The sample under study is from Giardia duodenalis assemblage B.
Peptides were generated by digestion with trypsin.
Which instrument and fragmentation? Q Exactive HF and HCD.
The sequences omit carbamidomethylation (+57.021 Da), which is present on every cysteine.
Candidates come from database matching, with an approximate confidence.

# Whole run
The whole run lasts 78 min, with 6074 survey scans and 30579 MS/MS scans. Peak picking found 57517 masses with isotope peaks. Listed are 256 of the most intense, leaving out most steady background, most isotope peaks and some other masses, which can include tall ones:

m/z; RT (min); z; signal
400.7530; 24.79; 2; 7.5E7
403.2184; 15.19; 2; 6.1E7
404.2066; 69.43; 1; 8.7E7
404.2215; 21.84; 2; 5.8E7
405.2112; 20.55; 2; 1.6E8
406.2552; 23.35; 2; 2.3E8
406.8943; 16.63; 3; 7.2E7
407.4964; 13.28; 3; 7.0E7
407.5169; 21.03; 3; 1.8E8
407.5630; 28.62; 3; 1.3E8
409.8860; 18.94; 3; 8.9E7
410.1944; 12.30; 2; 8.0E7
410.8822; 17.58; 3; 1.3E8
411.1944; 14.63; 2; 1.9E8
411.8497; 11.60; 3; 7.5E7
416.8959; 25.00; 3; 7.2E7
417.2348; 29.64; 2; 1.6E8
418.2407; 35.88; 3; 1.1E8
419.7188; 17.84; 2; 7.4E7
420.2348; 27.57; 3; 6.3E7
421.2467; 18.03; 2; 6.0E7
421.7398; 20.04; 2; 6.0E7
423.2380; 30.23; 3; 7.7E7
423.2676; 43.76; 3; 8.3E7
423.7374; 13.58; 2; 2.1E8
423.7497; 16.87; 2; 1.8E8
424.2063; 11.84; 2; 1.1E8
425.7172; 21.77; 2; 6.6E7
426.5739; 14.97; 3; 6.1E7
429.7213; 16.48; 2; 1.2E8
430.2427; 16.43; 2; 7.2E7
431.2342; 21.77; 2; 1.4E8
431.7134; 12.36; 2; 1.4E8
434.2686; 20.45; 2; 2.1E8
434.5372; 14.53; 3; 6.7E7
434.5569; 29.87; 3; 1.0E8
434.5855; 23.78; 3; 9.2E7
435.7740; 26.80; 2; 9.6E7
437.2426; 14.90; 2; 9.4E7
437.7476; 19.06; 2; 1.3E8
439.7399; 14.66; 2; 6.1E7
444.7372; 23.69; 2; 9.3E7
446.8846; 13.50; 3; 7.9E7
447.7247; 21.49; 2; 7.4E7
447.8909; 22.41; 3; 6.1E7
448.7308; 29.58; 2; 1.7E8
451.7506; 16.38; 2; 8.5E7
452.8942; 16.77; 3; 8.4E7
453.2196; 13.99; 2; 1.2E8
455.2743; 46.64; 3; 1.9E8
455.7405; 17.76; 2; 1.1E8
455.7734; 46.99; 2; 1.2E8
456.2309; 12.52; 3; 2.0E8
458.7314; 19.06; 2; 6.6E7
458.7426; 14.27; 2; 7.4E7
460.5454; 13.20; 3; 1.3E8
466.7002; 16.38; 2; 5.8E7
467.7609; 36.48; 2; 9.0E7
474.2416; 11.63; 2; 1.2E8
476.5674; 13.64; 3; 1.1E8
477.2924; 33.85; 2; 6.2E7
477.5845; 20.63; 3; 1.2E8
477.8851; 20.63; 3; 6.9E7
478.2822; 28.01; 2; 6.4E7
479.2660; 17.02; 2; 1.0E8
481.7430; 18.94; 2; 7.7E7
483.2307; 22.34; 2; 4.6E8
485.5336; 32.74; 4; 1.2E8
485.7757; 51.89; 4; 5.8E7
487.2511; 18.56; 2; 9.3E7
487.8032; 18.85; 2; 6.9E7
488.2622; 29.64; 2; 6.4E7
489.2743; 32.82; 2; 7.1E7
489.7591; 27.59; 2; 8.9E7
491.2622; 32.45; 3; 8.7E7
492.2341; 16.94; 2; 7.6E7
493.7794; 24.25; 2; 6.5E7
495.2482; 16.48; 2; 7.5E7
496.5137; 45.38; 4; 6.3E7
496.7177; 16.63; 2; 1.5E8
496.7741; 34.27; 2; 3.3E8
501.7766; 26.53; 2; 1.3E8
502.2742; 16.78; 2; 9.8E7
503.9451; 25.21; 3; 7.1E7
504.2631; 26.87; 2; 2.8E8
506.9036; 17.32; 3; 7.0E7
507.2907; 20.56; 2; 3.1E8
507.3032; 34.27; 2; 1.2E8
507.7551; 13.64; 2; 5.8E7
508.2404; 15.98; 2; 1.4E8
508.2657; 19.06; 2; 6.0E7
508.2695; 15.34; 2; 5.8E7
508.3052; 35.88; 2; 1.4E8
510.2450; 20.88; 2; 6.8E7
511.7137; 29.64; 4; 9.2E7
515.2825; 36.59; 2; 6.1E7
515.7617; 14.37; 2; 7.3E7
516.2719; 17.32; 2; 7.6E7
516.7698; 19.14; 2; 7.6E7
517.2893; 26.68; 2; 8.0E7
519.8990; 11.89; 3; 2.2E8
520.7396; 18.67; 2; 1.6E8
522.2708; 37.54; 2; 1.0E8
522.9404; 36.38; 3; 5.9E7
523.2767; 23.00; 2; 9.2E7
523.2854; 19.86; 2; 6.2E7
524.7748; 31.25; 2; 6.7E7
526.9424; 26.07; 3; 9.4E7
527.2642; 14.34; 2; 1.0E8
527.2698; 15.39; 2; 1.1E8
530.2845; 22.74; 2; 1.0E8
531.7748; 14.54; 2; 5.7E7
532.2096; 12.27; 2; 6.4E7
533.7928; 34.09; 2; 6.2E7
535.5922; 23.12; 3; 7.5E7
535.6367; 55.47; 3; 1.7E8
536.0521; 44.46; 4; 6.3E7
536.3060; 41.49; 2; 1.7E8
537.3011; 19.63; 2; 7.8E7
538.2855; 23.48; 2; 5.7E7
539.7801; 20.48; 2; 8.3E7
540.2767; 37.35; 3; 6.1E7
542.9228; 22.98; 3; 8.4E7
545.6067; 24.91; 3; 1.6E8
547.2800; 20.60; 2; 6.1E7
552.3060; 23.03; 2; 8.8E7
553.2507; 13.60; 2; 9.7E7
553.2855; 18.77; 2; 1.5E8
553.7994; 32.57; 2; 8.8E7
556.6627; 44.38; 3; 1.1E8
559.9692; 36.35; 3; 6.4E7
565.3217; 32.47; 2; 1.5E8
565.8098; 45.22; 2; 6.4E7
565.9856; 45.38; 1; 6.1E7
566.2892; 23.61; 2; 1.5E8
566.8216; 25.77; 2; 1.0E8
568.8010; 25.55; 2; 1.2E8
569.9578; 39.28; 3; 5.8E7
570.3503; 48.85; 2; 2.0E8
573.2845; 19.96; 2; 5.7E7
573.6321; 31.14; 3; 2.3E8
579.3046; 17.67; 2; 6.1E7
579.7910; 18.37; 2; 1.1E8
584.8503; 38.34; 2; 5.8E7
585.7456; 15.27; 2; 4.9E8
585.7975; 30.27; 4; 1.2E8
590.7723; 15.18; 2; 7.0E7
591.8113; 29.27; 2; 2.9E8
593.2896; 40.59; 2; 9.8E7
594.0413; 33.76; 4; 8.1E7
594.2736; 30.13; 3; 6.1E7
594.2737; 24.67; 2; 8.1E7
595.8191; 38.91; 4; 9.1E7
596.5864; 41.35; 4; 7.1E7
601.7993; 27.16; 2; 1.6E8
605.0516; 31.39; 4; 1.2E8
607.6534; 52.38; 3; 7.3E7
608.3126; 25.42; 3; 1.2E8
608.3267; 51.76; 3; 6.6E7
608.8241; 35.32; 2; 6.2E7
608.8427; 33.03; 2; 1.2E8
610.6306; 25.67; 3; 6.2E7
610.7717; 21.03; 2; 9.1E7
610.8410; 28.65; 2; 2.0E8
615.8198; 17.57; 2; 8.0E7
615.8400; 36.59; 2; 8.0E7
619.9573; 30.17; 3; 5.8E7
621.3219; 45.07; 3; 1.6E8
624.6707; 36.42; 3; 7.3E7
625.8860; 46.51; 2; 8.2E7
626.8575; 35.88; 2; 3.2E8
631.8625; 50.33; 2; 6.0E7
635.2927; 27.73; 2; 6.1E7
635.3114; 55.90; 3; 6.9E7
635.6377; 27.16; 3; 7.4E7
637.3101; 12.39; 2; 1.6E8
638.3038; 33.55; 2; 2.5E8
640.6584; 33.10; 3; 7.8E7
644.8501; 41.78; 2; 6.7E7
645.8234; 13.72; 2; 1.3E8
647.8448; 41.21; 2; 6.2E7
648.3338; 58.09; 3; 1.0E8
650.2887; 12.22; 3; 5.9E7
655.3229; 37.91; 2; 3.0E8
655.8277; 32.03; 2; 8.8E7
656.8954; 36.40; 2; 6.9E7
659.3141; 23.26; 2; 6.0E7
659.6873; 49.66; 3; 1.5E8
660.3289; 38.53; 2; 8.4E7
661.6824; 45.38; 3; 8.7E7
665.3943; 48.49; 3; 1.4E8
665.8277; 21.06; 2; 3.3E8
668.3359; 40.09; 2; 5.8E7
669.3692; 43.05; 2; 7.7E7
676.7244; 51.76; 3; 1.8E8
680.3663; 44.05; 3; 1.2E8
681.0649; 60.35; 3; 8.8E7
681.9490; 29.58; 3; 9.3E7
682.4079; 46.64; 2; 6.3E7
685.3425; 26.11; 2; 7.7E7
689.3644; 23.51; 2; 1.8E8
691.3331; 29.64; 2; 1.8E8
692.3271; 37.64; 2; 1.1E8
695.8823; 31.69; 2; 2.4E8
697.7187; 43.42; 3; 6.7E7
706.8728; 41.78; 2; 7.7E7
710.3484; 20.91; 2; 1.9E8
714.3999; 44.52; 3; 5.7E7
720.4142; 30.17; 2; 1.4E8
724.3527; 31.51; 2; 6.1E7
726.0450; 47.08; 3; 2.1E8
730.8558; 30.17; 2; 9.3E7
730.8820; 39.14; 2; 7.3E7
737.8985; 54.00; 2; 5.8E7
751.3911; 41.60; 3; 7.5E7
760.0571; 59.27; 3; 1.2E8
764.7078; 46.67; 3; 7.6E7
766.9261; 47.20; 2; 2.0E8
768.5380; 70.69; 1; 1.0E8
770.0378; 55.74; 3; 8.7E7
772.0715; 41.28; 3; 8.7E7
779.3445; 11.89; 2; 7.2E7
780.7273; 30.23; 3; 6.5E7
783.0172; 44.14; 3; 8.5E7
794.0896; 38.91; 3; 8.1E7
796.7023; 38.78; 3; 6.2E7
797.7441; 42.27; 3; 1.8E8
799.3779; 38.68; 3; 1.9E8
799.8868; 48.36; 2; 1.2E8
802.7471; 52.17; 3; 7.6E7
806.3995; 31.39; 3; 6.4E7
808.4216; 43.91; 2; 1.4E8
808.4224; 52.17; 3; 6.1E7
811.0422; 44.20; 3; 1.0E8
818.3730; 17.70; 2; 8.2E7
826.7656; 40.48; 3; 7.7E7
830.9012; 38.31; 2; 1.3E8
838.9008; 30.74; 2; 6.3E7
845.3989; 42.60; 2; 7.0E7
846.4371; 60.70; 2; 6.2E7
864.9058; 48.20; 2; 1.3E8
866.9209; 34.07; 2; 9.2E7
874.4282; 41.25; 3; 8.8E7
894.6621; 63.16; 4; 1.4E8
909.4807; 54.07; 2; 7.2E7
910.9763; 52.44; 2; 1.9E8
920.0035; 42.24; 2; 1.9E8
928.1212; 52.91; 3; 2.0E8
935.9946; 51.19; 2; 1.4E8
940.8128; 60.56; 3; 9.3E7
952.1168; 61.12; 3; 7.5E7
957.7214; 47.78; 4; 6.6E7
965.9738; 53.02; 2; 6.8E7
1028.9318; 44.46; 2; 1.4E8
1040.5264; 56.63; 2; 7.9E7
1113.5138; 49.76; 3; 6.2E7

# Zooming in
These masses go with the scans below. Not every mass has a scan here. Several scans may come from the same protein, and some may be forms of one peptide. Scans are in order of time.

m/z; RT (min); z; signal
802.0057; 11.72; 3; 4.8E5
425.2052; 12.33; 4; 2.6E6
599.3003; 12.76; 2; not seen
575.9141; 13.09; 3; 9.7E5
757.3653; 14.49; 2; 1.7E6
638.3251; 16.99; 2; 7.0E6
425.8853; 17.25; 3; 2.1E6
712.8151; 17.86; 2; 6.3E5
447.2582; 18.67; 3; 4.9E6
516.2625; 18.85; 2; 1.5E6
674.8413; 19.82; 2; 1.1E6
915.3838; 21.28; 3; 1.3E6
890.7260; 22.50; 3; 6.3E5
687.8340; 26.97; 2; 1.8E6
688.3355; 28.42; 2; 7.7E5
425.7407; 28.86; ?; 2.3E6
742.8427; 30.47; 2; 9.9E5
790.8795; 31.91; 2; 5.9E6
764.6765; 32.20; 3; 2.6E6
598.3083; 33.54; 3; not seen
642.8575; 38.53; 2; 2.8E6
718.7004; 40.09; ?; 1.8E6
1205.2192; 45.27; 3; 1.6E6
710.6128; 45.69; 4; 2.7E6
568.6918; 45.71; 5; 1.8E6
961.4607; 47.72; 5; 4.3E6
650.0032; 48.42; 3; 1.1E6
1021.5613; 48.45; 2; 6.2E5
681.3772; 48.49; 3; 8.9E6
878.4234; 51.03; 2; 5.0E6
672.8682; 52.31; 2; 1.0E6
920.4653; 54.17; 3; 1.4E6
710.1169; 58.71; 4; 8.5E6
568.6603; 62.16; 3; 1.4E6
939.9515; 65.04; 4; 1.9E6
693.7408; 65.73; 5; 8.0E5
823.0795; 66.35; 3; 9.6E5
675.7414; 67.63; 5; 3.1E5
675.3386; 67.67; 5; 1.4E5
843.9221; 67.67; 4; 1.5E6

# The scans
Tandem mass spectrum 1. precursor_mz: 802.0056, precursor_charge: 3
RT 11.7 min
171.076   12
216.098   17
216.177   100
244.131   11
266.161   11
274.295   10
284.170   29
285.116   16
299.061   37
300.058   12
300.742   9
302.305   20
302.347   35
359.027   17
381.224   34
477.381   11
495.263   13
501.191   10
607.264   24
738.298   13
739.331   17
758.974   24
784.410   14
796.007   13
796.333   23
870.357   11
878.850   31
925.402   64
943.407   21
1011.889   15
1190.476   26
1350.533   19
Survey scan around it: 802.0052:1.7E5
Ion assignments:
y2	284.170
y3	381.224
y4	495.263
y6	739.331
y8	925.402
y10^2+	607.264
y15^2+	878.850
b3	216.098
b12	1190.476
b19^2+	1011.889
y2-H2O	266.161
b4-H2O	285.116
b6-H2O	501.191
b10-NH3	943.407
p-NH3^3+	796.007
Best match: GASSTDKPESDDCKGEEDNPHK isolated at M+1
P(correct): 0.90

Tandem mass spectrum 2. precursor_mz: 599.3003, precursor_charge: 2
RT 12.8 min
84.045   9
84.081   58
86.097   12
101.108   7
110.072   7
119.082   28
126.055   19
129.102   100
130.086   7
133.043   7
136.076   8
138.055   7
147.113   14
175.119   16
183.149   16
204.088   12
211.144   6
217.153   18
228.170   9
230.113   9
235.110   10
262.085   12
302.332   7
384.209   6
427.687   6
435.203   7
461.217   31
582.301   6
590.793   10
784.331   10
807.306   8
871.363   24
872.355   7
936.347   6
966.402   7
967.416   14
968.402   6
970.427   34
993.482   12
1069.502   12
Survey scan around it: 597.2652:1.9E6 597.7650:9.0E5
Ion assignments:
y1	147.113
y3	435.203
y6	784.331
y7	871.363
y8	970.427
y9	1069.502
b2	228.170
y1-H2O	129.102
y1-NH3	130.086
b2-NH3	211.144
a1	101.108
p-NH3^2+	590.793
Imm-E-H2O	84.045
Imm-K-NH3	84.081
Imm-C(cam)	133.043
Imm-Y	136.076
Best match: KVVSGEYCQK
P(correct): 0.99

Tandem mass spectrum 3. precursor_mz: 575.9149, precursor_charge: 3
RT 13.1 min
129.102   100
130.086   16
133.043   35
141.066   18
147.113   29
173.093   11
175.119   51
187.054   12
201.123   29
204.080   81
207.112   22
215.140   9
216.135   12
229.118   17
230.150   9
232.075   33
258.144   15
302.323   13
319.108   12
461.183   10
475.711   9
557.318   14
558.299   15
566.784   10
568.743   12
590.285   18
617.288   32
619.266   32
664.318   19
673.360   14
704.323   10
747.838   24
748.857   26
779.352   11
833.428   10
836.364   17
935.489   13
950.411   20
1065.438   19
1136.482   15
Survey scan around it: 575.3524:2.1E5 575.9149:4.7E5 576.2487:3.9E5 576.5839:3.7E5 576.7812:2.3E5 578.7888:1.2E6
Ion assignments:
y1	175.119
y5	664.318
y6	779.352
y7	836.364
y8	950.411
y8^2+	475.711
y9	1065.438
y10	1136.482
y10^2+	568.743
y11^2+	619.266
y13^2+	704.323
y14^2+	747.838
b2	232.075
b3	319.108
a1	133.043
a2	204.080
internal TA	173.093
internal LT	215.140
internal SGL	258.144
Best match: CASGLTADNGDCSNKR
P(correct): 0.99

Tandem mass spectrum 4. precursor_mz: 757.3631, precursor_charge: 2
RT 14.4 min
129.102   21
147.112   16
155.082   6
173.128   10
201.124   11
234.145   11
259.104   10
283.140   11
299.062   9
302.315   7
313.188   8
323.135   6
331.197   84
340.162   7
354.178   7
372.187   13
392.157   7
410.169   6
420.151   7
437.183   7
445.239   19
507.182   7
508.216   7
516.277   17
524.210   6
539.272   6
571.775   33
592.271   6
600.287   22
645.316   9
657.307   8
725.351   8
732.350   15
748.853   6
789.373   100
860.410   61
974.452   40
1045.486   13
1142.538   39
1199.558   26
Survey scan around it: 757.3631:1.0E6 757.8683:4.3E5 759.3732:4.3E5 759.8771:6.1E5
Ion assignments:
y1	147.112
y2	234.145
y3	331.197
y4	445.239
y5	516.277
y6	645.316
y7	732.350
y8	789.373
y9	860.410
y10	974.452
y11	1045.486
y12	1142.538
y12^2+	571.775
y13	1199.558
y13^2+	600.287
y14^2+	657.307
b2	201.124
b4	372.187
b8	725.351
y1-H2O	129.102
y3-H2O	313.188
b4-H2O	354.178
a2	173.128
p-NH3^2+	748.853
internal GP	155.082
internal SNG	259.104
internal PAN	283.140
internal NGPA	340.162
Best match: ISNGPANAGSEANPSK
P(correct): 0.99

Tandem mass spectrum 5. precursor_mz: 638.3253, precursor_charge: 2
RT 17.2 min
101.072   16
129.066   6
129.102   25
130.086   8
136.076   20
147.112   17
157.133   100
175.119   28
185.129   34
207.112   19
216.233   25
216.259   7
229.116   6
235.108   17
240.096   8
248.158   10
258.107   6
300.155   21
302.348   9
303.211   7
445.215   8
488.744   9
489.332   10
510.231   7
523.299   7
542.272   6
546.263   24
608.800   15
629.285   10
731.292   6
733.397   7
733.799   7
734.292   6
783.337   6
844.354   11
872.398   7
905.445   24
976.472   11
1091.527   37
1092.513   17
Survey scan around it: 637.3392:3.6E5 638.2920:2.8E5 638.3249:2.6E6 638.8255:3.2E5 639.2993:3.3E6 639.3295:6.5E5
Ion assignments:
y1	147.112
y2	248.158
y4	489.332
y6	733.397
y8	905.445
y9	976.472
y9^2+	488.744
y10	1091.527
y10^2+	546.263
b2	185.129
b3	300.155
y1-H2O	129.102
y1-NH3	130.086
a2	157.133
internal AG-CO	101.072
internal AG	129.066
internal ID	229.116
Best match: AIDAGDEDKITK
P(correct): 0.99

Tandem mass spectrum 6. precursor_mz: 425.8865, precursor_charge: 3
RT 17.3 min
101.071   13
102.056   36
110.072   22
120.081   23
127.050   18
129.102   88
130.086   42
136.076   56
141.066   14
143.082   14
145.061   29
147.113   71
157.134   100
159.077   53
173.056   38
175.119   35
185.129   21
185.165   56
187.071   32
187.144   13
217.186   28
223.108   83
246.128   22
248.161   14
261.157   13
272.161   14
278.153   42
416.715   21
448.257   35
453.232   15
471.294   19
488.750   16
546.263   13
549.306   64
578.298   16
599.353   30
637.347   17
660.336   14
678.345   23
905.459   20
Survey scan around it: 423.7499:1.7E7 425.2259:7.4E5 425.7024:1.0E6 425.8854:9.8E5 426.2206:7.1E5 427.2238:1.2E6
The same neutral mass as scan 5, in a different charge state and at about the same time. The peaks in common include that scan's b2, y1, y2, y8, y9^2+ and y10^2+.
Ion assignments:
y1	147.113
y2	248.161
y8	905.459
y8^2+	453.232
y9^2+	488.750
y10^2+	546.263
b2	185.129
y1-H2O	129.102
y1-NH3	130.086
a2	157.134
a3	272.161
Imm-E	102.056
Best match: AIDAGDEDKITK
P(correct): 0.90

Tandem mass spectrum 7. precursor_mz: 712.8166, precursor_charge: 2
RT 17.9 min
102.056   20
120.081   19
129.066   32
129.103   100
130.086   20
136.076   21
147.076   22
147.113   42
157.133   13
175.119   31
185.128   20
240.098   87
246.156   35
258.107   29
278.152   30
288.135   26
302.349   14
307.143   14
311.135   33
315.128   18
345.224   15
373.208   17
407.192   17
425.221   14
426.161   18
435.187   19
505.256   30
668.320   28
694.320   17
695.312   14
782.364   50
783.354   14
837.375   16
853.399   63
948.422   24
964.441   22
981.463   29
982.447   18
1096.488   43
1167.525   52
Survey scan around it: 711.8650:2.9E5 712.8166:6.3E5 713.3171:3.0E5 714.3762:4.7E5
Ion assignments:
y1	175.119
y2	246.156
y3	345.224
y4	505.256
y5	668.320
y6	782.364
y7	853.399
y8	981.463
y9	1096.488
y10	1167.525
b2	258.107
y8-NH3	964.441
b2-H2O	240.098
b3-H2O	311.135
b4-H2O	426.161
a1	102.056
internal QAD	315.128
Imm-Y	136.076
Best match: EQADQANYCVAR
P(correct): 0.99

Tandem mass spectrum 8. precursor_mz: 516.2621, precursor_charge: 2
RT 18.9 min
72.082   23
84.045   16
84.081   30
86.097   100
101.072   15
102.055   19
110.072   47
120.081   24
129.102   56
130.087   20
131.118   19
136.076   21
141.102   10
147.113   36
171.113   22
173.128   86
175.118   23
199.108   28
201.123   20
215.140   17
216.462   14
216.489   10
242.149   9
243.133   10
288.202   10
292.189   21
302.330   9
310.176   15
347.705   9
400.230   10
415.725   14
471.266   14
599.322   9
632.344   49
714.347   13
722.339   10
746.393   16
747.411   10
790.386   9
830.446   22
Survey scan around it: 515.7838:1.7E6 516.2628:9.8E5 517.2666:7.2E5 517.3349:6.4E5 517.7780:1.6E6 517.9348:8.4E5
Ion assignments:
y1	147.113
y2	310.176
b7	722.339
y1-H2O	129.102
y1-NH3	130.087
Imm-V	72.082
Imm-E-H2O	84.045
Imm-K-NH3	84.081
Imm-L/I	86.097
Imm-E	102.055
Imm-H	110.072
Imm-Y	136.076
Best match: HGEGVLEYK
P(correct): 0.90

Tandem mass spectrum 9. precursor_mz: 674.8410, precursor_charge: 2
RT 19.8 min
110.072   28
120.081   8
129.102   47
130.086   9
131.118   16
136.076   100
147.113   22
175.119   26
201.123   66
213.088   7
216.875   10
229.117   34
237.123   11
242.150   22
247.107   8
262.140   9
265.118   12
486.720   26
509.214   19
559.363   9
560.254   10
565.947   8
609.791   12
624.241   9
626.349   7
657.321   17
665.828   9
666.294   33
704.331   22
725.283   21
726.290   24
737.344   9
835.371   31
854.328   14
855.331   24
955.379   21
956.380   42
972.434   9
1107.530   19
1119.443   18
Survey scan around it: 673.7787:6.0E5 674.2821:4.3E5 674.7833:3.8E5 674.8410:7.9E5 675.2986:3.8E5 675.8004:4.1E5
Ion assignments:
y1	147.113
y2	262.140
y6	737.344
y9	1107.530
b2	242.150
y1-H2O	129.102
y1-NH3	130.086
y10-NH3^2+	609.791
Best match: LQEQLKEMSDK
P(correct): 0.90
Likely interfering peptide: DLYTETDSSCR (2+), giving y1 175.119, b2 229.117, y4 509.214, y5 624.241, y6 725.283, y7 854.328, y8 955.379

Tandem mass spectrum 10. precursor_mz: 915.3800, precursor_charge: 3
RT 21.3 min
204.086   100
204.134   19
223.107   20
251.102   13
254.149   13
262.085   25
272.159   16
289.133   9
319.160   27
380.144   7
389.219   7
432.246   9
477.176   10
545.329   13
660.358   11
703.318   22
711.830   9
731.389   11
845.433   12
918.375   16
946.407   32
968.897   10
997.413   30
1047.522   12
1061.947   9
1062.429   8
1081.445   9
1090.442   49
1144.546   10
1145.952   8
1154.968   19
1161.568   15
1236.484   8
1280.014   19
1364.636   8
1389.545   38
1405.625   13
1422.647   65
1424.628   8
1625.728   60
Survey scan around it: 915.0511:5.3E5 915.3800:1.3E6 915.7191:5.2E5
Ion assignments:
y8	946.407
y12	1389.545
y16^2+	918.375
y17^2+	968.897
y18^2+	997.413
y19^2+	1061.947
y20^2+	1090.442
y21^2+	1154.968
y22^2+	1236.484
y23^2+	1280.014
b3	272.159
y20-H2O^2+	1081.445
b3-H2O	254.149
b22-NH3^2+	1145.952
internal SYE	380.144
Best match: ALSYEGEGTGTCKPGCEPNANNCEK isolated at M+1
P(correct): 0.90

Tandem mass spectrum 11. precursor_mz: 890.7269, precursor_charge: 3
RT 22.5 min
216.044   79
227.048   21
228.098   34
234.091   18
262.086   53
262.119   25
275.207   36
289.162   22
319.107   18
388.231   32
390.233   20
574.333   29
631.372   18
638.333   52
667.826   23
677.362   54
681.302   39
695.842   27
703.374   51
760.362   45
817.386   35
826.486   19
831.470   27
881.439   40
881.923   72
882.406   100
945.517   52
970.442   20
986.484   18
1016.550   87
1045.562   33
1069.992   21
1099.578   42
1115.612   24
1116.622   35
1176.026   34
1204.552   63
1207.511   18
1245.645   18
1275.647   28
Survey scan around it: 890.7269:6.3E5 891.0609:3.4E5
Ion assignments:
y2	275.207
y3	390.233
y5	631.372
y9	1045.562
y11	1245.645
y17^2+	970.442
y19^2+	1069.992
y21^2+	1176.026
y22^2+	1204.552
b2	262.086
b3	319.107
y7-H2O	826.486
y10-NH3	1099.578
a2	234.091
Best match: TCGPDAQTCTACTEASNNVQIDKK isolated at M+1
P(correct): 0.90

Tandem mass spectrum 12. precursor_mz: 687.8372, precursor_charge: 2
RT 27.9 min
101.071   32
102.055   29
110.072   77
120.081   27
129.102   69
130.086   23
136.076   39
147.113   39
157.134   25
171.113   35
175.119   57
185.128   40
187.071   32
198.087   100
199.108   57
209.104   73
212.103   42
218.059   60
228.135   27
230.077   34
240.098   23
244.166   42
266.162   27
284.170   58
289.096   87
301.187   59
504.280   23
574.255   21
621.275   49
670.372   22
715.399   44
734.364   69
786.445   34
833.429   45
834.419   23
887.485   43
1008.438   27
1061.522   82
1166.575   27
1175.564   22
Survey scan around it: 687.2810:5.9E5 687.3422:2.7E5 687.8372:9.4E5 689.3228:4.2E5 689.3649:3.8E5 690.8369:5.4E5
Ion assignments:
y1	175.119
y5	621.275
y6	734.364
y7	833.429
y9	1061.522
y10	1175.564
b2	199.108
a2	171.113
Imm-Q	101.071
Best match: TPNPMVIGTCQR isolated at M+1
P(correct): 0.90

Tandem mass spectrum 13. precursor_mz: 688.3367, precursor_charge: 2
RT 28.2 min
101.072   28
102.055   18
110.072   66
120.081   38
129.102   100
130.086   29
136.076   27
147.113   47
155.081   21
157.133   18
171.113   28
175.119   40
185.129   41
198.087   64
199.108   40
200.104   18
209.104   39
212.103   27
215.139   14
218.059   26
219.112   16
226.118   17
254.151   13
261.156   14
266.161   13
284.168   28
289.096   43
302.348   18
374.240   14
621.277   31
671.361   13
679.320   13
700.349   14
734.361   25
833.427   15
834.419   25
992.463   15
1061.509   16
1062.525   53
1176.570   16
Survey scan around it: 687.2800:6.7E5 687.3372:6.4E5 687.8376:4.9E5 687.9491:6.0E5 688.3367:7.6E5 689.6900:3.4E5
Ion assignments:
y1	147.113
y2	261.156
y3	374.240
b2	199.108
y1-H2O	129.102
y1-NH3	130.086
a2	171.113
Imm-E	102.055
Best match: PTDSTLGNSELNK
P(correct): 0.80

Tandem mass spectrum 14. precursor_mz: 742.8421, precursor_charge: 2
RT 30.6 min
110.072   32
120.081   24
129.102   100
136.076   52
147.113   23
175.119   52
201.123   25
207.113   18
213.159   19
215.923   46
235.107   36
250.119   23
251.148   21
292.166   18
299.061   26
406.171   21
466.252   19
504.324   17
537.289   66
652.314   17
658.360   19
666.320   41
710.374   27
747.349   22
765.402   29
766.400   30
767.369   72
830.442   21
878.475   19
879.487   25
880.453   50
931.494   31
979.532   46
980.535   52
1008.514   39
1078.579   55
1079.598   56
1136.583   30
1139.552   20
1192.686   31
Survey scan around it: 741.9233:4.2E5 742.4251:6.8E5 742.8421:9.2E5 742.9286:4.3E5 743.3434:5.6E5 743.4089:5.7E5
Ion assignments:
y1	175.119
y6	666.320
y7	767.369
y8	880.453
y9	1008.514
y10	1139.552
Imm-F	120.081
Best match: GNSSMQLTGGFTER
P(correct): 0.90

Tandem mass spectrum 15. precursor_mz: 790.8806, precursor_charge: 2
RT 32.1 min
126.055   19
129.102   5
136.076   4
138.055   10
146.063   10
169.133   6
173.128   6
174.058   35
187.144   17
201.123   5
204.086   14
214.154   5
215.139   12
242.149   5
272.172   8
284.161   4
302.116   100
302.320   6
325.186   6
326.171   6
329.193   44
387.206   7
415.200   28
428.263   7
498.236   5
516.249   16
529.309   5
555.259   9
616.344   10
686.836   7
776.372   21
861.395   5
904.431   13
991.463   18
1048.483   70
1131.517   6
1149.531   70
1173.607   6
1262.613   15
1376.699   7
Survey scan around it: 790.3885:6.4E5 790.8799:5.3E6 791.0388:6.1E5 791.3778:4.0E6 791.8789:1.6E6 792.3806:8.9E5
Ion assignments: none made
Best match: unassigned

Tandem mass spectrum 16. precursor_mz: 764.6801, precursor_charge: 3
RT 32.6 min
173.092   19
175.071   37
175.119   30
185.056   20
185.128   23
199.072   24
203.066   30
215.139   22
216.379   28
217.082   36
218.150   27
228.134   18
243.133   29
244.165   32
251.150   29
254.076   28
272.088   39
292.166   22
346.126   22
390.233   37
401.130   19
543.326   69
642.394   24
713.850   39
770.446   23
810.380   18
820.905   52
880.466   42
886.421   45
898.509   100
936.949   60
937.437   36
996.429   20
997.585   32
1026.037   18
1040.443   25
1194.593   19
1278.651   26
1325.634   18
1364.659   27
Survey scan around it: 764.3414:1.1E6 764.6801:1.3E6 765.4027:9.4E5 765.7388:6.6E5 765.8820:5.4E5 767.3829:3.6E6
Ion assignments:
y2	218.150
y4	390.233
y11	1194.593
y12	1325.634
y13^2+	713.850
y15^2+	820.905
y16^2+	886.421
y17^2+	936.949
b2	203.066
b2-H2O	185.056
b3-H2O	272.088
b4-H2O	401.130
a2	175.071
Best match: DSSETMDVTMATTRPYDATAK isolated at M+1
P(correct): 0.90

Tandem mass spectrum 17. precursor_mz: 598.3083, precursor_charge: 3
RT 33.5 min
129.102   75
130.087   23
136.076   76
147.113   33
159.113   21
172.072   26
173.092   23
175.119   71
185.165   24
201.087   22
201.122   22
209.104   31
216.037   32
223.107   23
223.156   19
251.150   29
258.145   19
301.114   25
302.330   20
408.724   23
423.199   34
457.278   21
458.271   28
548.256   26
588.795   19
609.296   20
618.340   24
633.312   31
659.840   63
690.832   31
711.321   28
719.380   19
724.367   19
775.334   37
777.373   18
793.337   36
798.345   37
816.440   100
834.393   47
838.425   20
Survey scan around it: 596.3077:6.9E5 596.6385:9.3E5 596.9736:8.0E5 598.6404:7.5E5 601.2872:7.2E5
Ion assignments:
y1	175.119
y5	618.340
y6	719.380
y7	816.440
y7^2+	408.724
b4	423.199
b8-H2O	775.334
internal GSL	258.145
Best match: HEGVPEGSLAPTAVCLR
P(correct): 0.90

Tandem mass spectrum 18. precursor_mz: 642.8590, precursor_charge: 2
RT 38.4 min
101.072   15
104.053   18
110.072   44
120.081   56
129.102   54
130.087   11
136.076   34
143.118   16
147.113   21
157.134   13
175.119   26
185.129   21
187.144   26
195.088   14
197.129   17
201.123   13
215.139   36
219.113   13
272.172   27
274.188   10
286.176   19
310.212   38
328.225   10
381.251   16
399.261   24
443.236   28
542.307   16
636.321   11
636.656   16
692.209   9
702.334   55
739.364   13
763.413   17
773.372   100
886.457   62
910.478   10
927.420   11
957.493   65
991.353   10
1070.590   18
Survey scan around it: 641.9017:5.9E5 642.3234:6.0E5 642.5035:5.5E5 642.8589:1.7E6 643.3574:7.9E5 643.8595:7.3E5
Ion assignments:
y1	175.119
y2	272.172
y4	443.236
y5	542.307
y6	702.334
y7	773.372
y8	886.457
y9	957.493
b2	215.139
b3	328.225
b4	399.261
b2-H2O	197.129
b3-H2O	310.212
b4-H2O	381.251
a2	187.144
internal IA-CO	157.134
internal IA	185.129
internal TIA	286.176
Best match: LTIALACVGNPR
P(correct): 0.99

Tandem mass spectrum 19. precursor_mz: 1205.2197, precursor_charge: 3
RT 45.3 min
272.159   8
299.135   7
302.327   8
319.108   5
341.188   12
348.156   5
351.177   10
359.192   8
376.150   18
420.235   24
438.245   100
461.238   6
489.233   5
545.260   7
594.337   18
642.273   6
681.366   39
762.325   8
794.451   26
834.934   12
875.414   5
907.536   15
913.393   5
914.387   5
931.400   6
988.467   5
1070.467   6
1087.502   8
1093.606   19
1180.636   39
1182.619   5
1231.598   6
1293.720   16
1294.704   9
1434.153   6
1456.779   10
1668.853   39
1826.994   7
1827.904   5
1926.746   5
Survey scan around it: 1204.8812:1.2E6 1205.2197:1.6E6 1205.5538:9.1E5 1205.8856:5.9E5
Ion assignments:
y3	341.188
y4	438.245
y6	594.337
y7	681.366
y8	794.451
y9	907.536
y11	1093.606
y12	1180.636
y13	1293.720
y14	1456.779
y16	1668.853
y16^2+	834.934
b3	272.159
b4	359.192
b6	545.260
b11	931.400
b13	1087.502
y4-H2O	420.235
b7-NH3	642.273
b11-H2O	913.393
b11-NH3	914.387
b13-NH3	1070.467
b21-NH3	1926.746
internal CGT	319.108
internal PDY	376.150
internal PDYL	489.233
Best match: TGISADNSGGAGVCSGSFCGTPDYLSGEIISGVPHGK isolated at M+2
P(correct): 0.90

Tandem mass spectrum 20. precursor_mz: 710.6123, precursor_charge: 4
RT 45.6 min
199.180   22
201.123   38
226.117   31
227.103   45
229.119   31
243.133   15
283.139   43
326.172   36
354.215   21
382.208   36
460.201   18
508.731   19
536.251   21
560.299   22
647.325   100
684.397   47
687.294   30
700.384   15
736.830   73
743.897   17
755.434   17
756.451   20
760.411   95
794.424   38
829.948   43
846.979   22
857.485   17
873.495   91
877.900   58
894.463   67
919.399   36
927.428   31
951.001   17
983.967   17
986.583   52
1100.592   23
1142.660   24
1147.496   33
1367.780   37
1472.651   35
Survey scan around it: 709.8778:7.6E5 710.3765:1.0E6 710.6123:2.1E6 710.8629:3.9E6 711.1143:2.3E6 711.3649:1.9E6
Ion assignments:
y4	560.299
y5	647.325
y6	760.411
y7	873.495
y8	986.583
y10	1142.660
y12	1367.780
y12^2+	684.397
y15^2+	846.979
y21^3+	794.424
b10	919.399
b10^2+	460.201
b11^2+	508.731
b12	1147.496
b14^2+	687.294
b15	1472.651
b15^2+	736.830
b18^2+	877.900
b19^2+	927.428
b20^2+	983.967
internal LS	201.123
internal PQ	226.117
internal PE	227.103
internal EV	229.119
internal PQG	283.139
internal PEV	326.172
internal VPQG	382.208
Best match: GSGSVAAHHDPMPEVPQGVILLSTFHR
P(correct): 0.99

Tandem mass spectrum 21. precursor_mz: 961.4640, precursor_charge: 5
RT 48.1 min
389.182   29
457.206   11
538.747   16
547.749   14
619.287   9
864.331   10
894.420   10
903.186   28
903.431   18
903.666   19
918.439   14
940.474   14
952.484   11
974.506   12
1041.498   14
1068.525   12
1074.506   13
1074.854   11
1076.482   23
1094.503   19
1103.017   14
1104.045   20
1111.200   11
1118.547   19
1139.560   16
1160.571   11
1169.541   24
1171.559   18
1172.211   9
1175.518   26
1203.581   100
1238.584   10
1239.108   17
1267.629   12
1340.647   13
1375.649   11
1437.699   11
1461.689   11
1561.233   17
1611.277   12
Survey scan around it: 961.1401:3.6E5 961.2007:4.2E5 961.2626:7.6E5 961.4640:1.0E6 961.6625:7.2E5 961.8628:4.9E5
Ion assignments: none made
Best match: unassigned

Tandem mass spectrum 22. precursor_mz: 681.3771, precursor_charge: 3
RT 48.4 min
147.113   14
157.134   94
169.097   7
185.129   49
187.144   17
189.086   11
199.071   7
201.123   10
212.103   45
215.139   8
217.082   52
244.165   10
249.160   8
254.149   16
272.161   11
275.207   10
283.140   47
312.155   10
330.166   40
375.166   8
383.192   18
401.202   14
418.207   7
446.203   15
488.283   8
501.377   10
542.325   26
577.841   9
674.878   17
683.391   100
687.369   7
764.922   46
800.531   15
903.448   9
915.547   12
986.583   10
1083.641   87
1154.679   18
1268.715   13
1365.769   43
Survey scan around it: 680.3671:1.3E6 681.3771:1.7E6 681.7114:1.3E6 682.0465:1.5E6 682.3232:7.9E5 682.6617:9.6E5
Ion assignments:
y1	147.113
y2	275.207
y4	501.377
y7	800.531
y8	915.547
y9	986.583
y10	1083.641
y10^2+	542.325
y11	1154.679
y11^2+	577.841
y12	1268.715
y13	1365.769
y13^2+	683.391
y14^2+	764.922
b2	185.129
b3	272.161
b4	401.202
y13-NH3^2+	674.878
b3-H2O	254.149
b4-H2O	383.192
a2	157.134
a3	244.165
internal AP	169.097
internal SE-CO	189.086
internal SE-H2O	199.071
internal LS	201.123
internal PN	212.103
internal SE	217.082
internal PNA	283.140
internal LSE-H2O	312.155
internal LSE	330.166
internal YPN	375.166
internal YPNA	446.203
Best match: ALSEIYPNAPADALDLLKK
P(correct): 0.99

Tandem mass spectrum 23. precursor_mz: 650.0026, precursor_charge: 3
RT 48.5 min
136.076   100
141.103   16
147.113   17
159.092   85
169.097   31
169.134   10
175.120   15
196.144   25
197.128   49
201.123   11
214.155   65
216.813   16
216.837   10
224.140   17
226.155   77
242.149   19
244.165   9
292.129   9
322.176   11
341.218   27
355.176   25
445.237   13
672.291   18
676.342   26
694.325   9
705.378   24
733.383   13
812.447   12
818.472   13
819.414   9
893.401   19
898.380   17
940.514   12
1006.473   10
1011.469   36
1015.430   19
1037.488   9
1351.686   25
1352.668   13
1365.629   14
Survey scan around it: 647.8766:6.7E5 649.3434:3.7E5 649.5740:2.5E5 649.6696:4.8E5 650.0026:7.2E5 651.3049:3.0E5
Ion assignments:
y2	244.165
y3	341.218
y11	1351.686
y11^2+	676.342
b2	242.149
y2-H2O	226.155
b2-H2O	224.140
b3-NH3	322.176
a2	214.155
internal PA-CO	141.103
internal PA	169.097
internal PAW	355.176
Imm-Y	136.076
Imm-W	159.092
Best match: QLPAWPGYWEQHIPKP isolated at M+1
P(correct): 0.85

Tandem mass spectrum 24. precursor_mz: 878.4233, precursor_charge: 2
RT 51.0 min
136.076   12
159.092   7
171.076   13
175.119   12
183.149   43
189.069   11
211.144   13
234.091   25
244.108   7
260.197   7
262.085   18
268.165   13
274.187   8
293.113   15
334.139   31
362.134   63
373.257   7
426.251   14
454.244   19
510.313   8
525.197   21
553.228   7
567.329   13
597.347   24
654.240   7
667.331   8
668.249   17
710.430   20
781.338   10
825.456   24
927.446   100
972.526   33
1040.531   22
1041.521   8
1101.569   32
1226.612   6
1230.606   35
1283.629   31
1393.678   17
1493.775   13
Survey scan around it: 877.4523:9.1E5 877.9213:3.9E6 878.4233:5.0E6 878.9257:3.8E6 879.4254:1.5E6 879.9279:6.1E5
Ion assignments:
y2	260.197
y5	667.331
y7	927.446
y8	1040.531
y9	1226.612
y10	1283.629
y12	1493.775
b2	262.085
a2	234.091
internal PIG	268.165
internal PIGW	454.244
internal PYYE	553.228
internal PIGWI	567.329
internal PYYEDL	781.338
Imm-Y	136.076
Imm-W	159.092
Best match: CTPIGWIPYYEDLK isolated at M+1
P(correct): 0.99

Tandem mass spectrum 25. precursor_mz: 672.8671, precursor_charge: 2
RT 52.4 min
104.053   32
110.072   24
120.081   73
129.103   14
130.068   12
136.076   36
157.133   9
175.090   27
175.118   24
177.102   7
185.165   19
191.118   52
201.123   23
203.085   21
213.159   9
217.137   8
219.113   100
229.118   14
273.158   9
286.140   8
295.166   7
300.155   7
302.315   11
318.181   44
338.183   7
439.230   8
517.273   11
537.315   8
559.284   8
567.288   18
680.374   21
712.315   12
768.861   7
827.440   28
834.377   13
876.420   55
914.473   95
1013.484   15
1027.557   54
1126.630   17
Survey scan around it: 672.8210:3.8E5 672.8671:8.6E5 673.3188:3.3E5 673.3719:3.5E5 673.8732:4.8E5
Ion assignments:
y1	175.118
y2	338.183
y3	439.230
y4	567.288
y5	680.374
y6	827.440
y7	914.473
y8	1027.557
y9	1126.630
b2	219.113
b3	318.181
a2	191.118
internal VI-CO	185.165
internal IS	201.123
internal VI	213.159
Imm-F	120.081
Imm-Y	136.076
Best match: AFVISFLQTYR
P(correct): 0.99

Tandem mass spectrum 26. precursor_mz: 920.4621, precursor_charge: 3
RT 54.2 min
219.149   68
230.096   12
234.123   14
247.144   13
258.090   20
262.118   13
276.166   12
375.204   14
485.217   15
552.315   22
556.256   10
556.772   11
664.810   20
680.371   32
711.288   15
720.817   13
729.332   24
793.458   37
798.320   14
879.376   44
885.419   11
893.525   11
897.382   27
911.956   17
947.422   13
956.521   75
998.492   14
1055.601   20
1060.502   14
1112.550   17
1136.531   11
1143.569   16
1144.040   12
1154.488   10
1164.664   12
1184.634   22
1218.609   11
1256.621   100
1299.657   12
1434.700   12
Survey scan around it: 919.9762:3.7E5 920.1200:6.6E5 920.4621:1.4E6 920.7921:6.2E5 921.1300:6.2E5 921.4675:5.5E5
Ion assignments:
y2	276.166
y4	552.315
y5	680.371
y6	793.458
y7	956.521
y9	1184.634
y10	1299.657
y18^2+	1143.569
y20^2+	1256.621
b2	247.144
a2	219.149
Best match: FVPEERFPELNTDEVYLQYLTR isolated at M+1
P(correct): 0.90

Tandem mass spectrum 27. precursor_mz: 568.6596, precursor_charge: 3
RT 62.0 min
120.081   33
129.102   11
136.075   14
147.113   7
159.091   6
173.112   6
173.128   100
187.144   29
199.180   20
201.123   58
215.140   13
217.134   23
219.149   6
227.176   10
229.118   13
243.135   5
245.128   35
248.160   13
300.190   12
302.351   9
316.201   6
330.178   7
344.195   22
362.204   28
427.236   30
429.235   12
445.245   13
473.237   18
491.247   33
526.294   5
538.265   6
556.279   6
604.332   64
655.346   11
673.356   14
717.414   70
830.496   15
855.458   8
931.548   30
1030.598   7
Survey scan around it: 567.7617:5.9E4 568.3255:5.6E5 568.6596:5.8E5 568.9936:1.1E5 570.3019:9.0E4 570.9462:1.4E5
Ion assignments: none made
Best match: not identified
Some peaks fit a peptide that may have been co-isolated: SLVEPFVTIIIENTK (3+), giving y1 147.113, b2 201.123, y2 248.160, b3 300.190, y3 362.204, b4 429.235, y4 491.247, y5 604.332, b6 673.356, y6 717.414, y7 830.496, y8 931.548

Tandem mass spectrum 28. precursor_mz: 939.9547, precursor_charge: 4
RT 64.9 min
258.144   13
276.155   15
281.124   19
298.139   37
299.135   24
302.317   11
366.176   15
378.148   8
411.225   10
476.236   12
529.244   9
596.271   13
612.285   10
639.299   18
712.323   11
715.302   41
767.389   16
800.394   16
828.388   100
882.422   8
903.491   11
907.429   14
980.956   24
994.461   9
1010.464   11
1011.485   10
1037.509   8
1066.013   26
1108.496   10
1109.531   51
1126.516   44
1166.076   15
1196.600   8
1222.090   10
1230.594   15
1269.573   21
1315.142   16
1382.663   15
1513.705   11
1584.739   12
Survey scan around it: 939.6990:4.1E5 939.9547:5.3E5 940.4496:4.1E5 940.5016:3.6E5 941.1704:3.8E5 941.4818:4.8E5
Ion assignments:
y2	276.155
y4	476.236
y5	639.299
y6	767.389
y7	882.422
y8	1010.464
y9	1109.531
y10	1269.573
y11	1382.663
y12	1513.705
y13	1584.739
y15^2+	907.429
y16^2+	980.956
y17^2+	1037.509
y18^2+	1066.013
y20^2+	1166.076
y21^2+	1230.594
b3	366.176
b4	529.244
b6	715.302
b7	828.388
b10	1126.516
b11^2+	612.285
b13^2+	712.323
y2-H2O	258.144
y21-NH3^2+	1222.090
b9-H2O	994.461
b10-H2O	1108.496
a7	800.394
internal PSN-H2O	281.124
internal PAE	298.139
internal PSN	299.135
internal PAEL	411.225
internal PSNPAE	596.271
Best match: DLHYDALPSNPAELSGLFTQAMLCVQDKYAEEK isolated at M+3
P(correct): 0.99

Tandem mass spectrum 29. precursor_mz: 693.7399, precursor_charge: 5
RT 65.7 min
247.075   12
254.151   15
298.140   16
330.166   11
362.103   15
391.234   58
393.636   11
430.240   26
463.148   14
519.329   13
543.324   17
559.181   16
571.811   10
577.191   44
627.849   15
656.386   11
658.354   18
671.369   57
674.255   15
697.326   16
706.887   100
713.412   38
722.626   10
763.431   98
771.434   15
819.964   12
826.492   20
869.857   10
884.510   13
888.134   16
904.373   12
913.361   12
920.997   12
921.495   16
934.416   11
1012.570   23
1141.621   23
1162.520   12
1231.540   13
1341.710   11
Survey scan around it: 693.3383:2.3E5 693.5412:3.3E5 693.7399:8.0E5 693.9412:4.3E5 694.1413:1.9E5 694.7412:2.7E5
Ion assignments:
y3	391.234
y4	519.329
y5	656.386
y6	713.412
y7	826.492
y8	1012.570
y9	1141.621
y10^2+	627.849
y11	1341.710
y11^2+	671.369
y12^2+	706.887
y13^2+	763.431
y14^2+	819.964
y16^2+	920.997
b2	247.075
b3	362.103
b4	463.148
b5	577.191
b6	674.255
b15^2+	869.857
b16^2+	913.361
b5-H2O	559.181
b16-H2O^2+	904.373
internal PEA	298.140
internal SIE	330.166
y16^2+ isotope	921.495
Best match: MDDTNPEAESKEYIDSILASIEWLGHKPFK isolated at M+1
P(correct): 0.99

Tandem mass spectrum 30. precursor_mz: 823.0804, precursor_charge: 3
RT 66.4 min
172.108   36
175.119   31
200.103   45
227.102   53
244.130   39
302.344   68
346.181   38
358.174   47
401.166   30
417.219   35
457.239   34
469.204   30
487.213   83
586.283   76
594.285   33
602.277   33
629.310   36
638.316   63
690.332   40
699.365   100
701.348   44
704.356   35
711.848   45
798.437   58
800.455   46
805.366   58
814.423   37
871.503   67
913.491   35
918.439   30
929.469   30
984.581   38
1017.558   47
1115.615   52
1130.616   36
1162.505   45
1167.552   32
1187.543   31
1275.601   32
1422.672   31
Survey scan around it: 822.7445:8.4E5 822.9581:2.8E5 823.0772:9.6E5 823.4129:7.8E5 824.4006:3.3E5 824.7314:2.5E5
Ion assignments:
y5	602.277
y6	701.348
y7	814.423
y8	913.491
b2	200.103
b12	1275.601
b12^2+	638.316
b13	1422.672
b13^2+	711.848
y2-H2O	227.102
b11-NH3	1187.543
b11-NH3^2+	594.285
b12-H2O^2+	629.310
b21-NH3^2+	1167.552
a2	172.108
internal NDK	358.174
internal VNDK	457.239
internal NDKE	487.213
Best match: QAAETAKEFLDAFMVLVNDKEP isolated at M+1
P(correct): 0.90

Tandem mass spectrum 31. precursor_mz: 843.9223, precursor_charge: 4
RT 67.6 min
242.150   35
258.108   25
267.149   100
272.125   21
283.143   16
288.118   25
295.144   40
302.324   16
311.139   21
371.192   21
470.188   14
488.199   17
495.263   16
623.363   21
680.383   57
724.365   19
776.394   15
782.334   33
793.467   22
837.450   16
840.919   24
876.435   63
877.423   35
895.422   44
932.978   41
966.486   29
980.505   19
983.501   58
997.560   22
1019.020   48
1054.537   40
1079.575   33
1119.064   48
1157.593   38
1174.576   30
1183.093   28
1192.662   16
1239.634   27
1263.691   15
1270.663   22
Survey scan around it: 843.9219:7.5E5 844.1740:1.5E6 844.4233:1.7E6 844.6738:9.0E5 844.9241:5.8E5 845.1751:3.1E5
Ion assignments:
y5	623.363
y6	680.383
y7	793.467
y9	997.560
y10	1157.593
y11	1270.663
y14^2+	776.394
y15^2+	840.919
y16^2+	876.435
y17^2+	932.978
y18^2+	983.501
y19^2+	1019.020
y20^2+	1054.537
y21^2+	1119.064
y22^2+	1183.093
y23^2+	1239.634
b2	295.144
b7	782.334
b8	895.422
y13-NH3^2+	724.365
y22-NH3^2+	1174.576
a2	267.149
internal LQ	242.150
internal QE	258.108
internal AEA	272.125
internal SEA	288.118
internal LQE	371.192
Best match: FFSEAEAILQEAATLAESGHLCGFLGPTHLR
P(correct): 0.99

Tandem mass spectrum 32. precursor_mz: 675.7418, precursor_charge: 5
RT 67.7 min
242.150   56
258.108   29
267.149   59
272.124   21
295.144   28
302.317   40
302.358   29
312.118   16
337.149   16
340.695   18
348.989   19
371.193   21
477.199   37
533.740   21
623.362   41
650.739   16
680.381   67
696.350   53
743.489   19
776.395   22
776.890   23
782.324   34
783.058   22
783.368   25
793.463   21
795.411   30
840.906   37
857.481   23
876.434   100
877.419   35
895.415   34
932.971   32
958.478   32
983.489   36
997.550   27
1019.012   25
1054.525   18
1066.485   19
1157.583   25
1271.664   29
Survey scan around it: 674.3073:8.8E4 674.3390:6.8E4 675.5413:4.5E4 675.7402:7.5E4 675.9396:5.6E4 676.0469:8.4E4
Ion assignments:
y5	623.362
y6	680.381
y6^2+	340.695
y7	793.463
y9	997.550
y10	1157.583
y14^2+	776.395
y15^2+	840.906
y16^2+	876.434
y17^2+	932.971
y18^2+	983.489
y19^2+	1019.012
y20^2+	1054.525
b2	295.144
b7	782.324
b8	895.415
b8-H2O	877.419
a2	267.149
internal LQ	242.150
internal QE	258.108
internal AEA	272.124
internal LQE	371.193
y14^2+ isotope	776.890
Best match: FFSEAEAILQEAATLAESGHLCGFLGPTHLR isolated at M+2
P(correct): 0.98

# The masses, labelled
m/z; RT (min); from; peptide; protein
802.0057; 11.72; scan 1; GASSTDKPESDDCKGEEDNPHK isolated at M+1; -
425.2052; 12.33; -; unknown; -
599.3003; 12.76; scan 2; KVVSGEYCQK; -
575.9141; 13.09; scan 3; CASGLTADNGDCSNKR; -
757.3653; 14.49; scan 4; ISNGPANAGSEANPSK; -
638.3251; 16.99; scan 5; AIDAGDEDKITK; -
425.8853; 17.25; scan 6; AIDAGDEDKITK; -
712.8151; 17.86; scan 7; EQADQANYCVAR; -
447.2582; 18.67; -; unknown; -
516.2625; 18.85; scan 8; HGEGVLEYK; -
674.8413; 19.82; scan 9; LQEQLKEMSDK; -
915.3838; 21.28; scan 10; ALSYEGEGTGTCKPGCEPNANNCEK isolated at M+1; -
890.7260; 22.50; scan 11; TCGPDAQTCTACTEASNNVQIDKK isolated at M+1; -
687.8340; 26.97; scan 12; TPNPMVIGTCQR isolated at M+1; -
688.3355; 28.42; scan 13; PTDSTLGNSELNK (uncertain); -
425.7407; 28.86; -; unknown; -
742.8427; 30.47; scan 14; GNSSMQLTGGFTER; -
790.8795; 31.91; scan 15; unknown; -
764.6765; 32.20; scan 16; DSSETMDVTMATTRPYDATAK isolated at M+1; -
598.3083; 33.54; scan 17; HEGVPEGSLAPTAVCLR; -
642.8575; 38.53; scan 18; LTIALACVGNPR; -
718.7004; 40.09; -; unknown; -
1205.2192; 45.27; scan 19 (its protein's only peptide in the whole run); TGISADNSGGAGVCSGSFCGTPDYLSGEIISGVPHGK isolated at M+2; Kinase/ AGC AKT/ Serine/threonine protein kinase (A0A132NYB5) (rests on one peptide)
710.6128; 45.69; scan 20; GSGSVAAHHDPMPEVPQGVILLSTFHR; -
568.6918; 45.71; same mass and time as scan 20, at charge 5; GSGSVAAHHDPMPEVPQGVILLSTFHR; -
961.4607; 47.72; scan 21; unknown; -
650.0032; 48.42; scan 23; QLPAWPGYWEQHIPKP isolated at M+1; -
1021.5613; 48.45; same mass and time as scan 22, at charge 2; ALSEIYPNAPADALDLLKK; -
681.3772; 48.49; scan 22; ALSEIYPNAPADALDLLKK; -
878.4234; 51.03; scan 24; CTPIGWIPYYEDLK isolated at M+1; -
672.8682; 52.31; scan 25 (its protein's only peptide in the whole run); AFVISFLQTYR; Kinase/ AGC AKT/ Serine/threonine protein kinase (A0A132NYB5) (rests on one peptide)
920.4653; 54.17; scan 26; FVPEERFPELNTDEVYLQYLTR isolated at M+1; -
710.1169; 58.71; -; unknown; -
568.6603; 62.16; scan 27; unknown; -
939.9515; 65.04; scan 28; DLHYDALPSNPAELSGLFTQAMLCVQDKYAEEK isolated at M+3; -
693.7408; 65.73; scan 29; MDDTNPEAESKEYIDSILASIEWLGHKPFK isolated at M+1; -
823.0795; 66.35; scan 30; QAAETAKEFLDAFMVLVNDKEP isolated at M+1; -
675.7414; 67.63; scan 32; FFSEAEAILQEAATLAESGHLCGFLGPTHLR isolated at M+2; -
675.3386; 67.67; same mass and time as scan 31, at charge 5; FFSEAEAILQEAATLAESGHLCGFLGPTHLR; -
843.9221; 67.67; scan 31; FFSEAEAILQEAATLAESGHLCGFLGPTHLR; -

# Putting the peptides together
- Scans 19 and 25: 2 peptides of Kinase/ AGC AKT/ Serine/threonine protein kinase (QR46_0946, A0A132NYB5). These scans cover residues 62-72 and 369-405 of its 587 residues.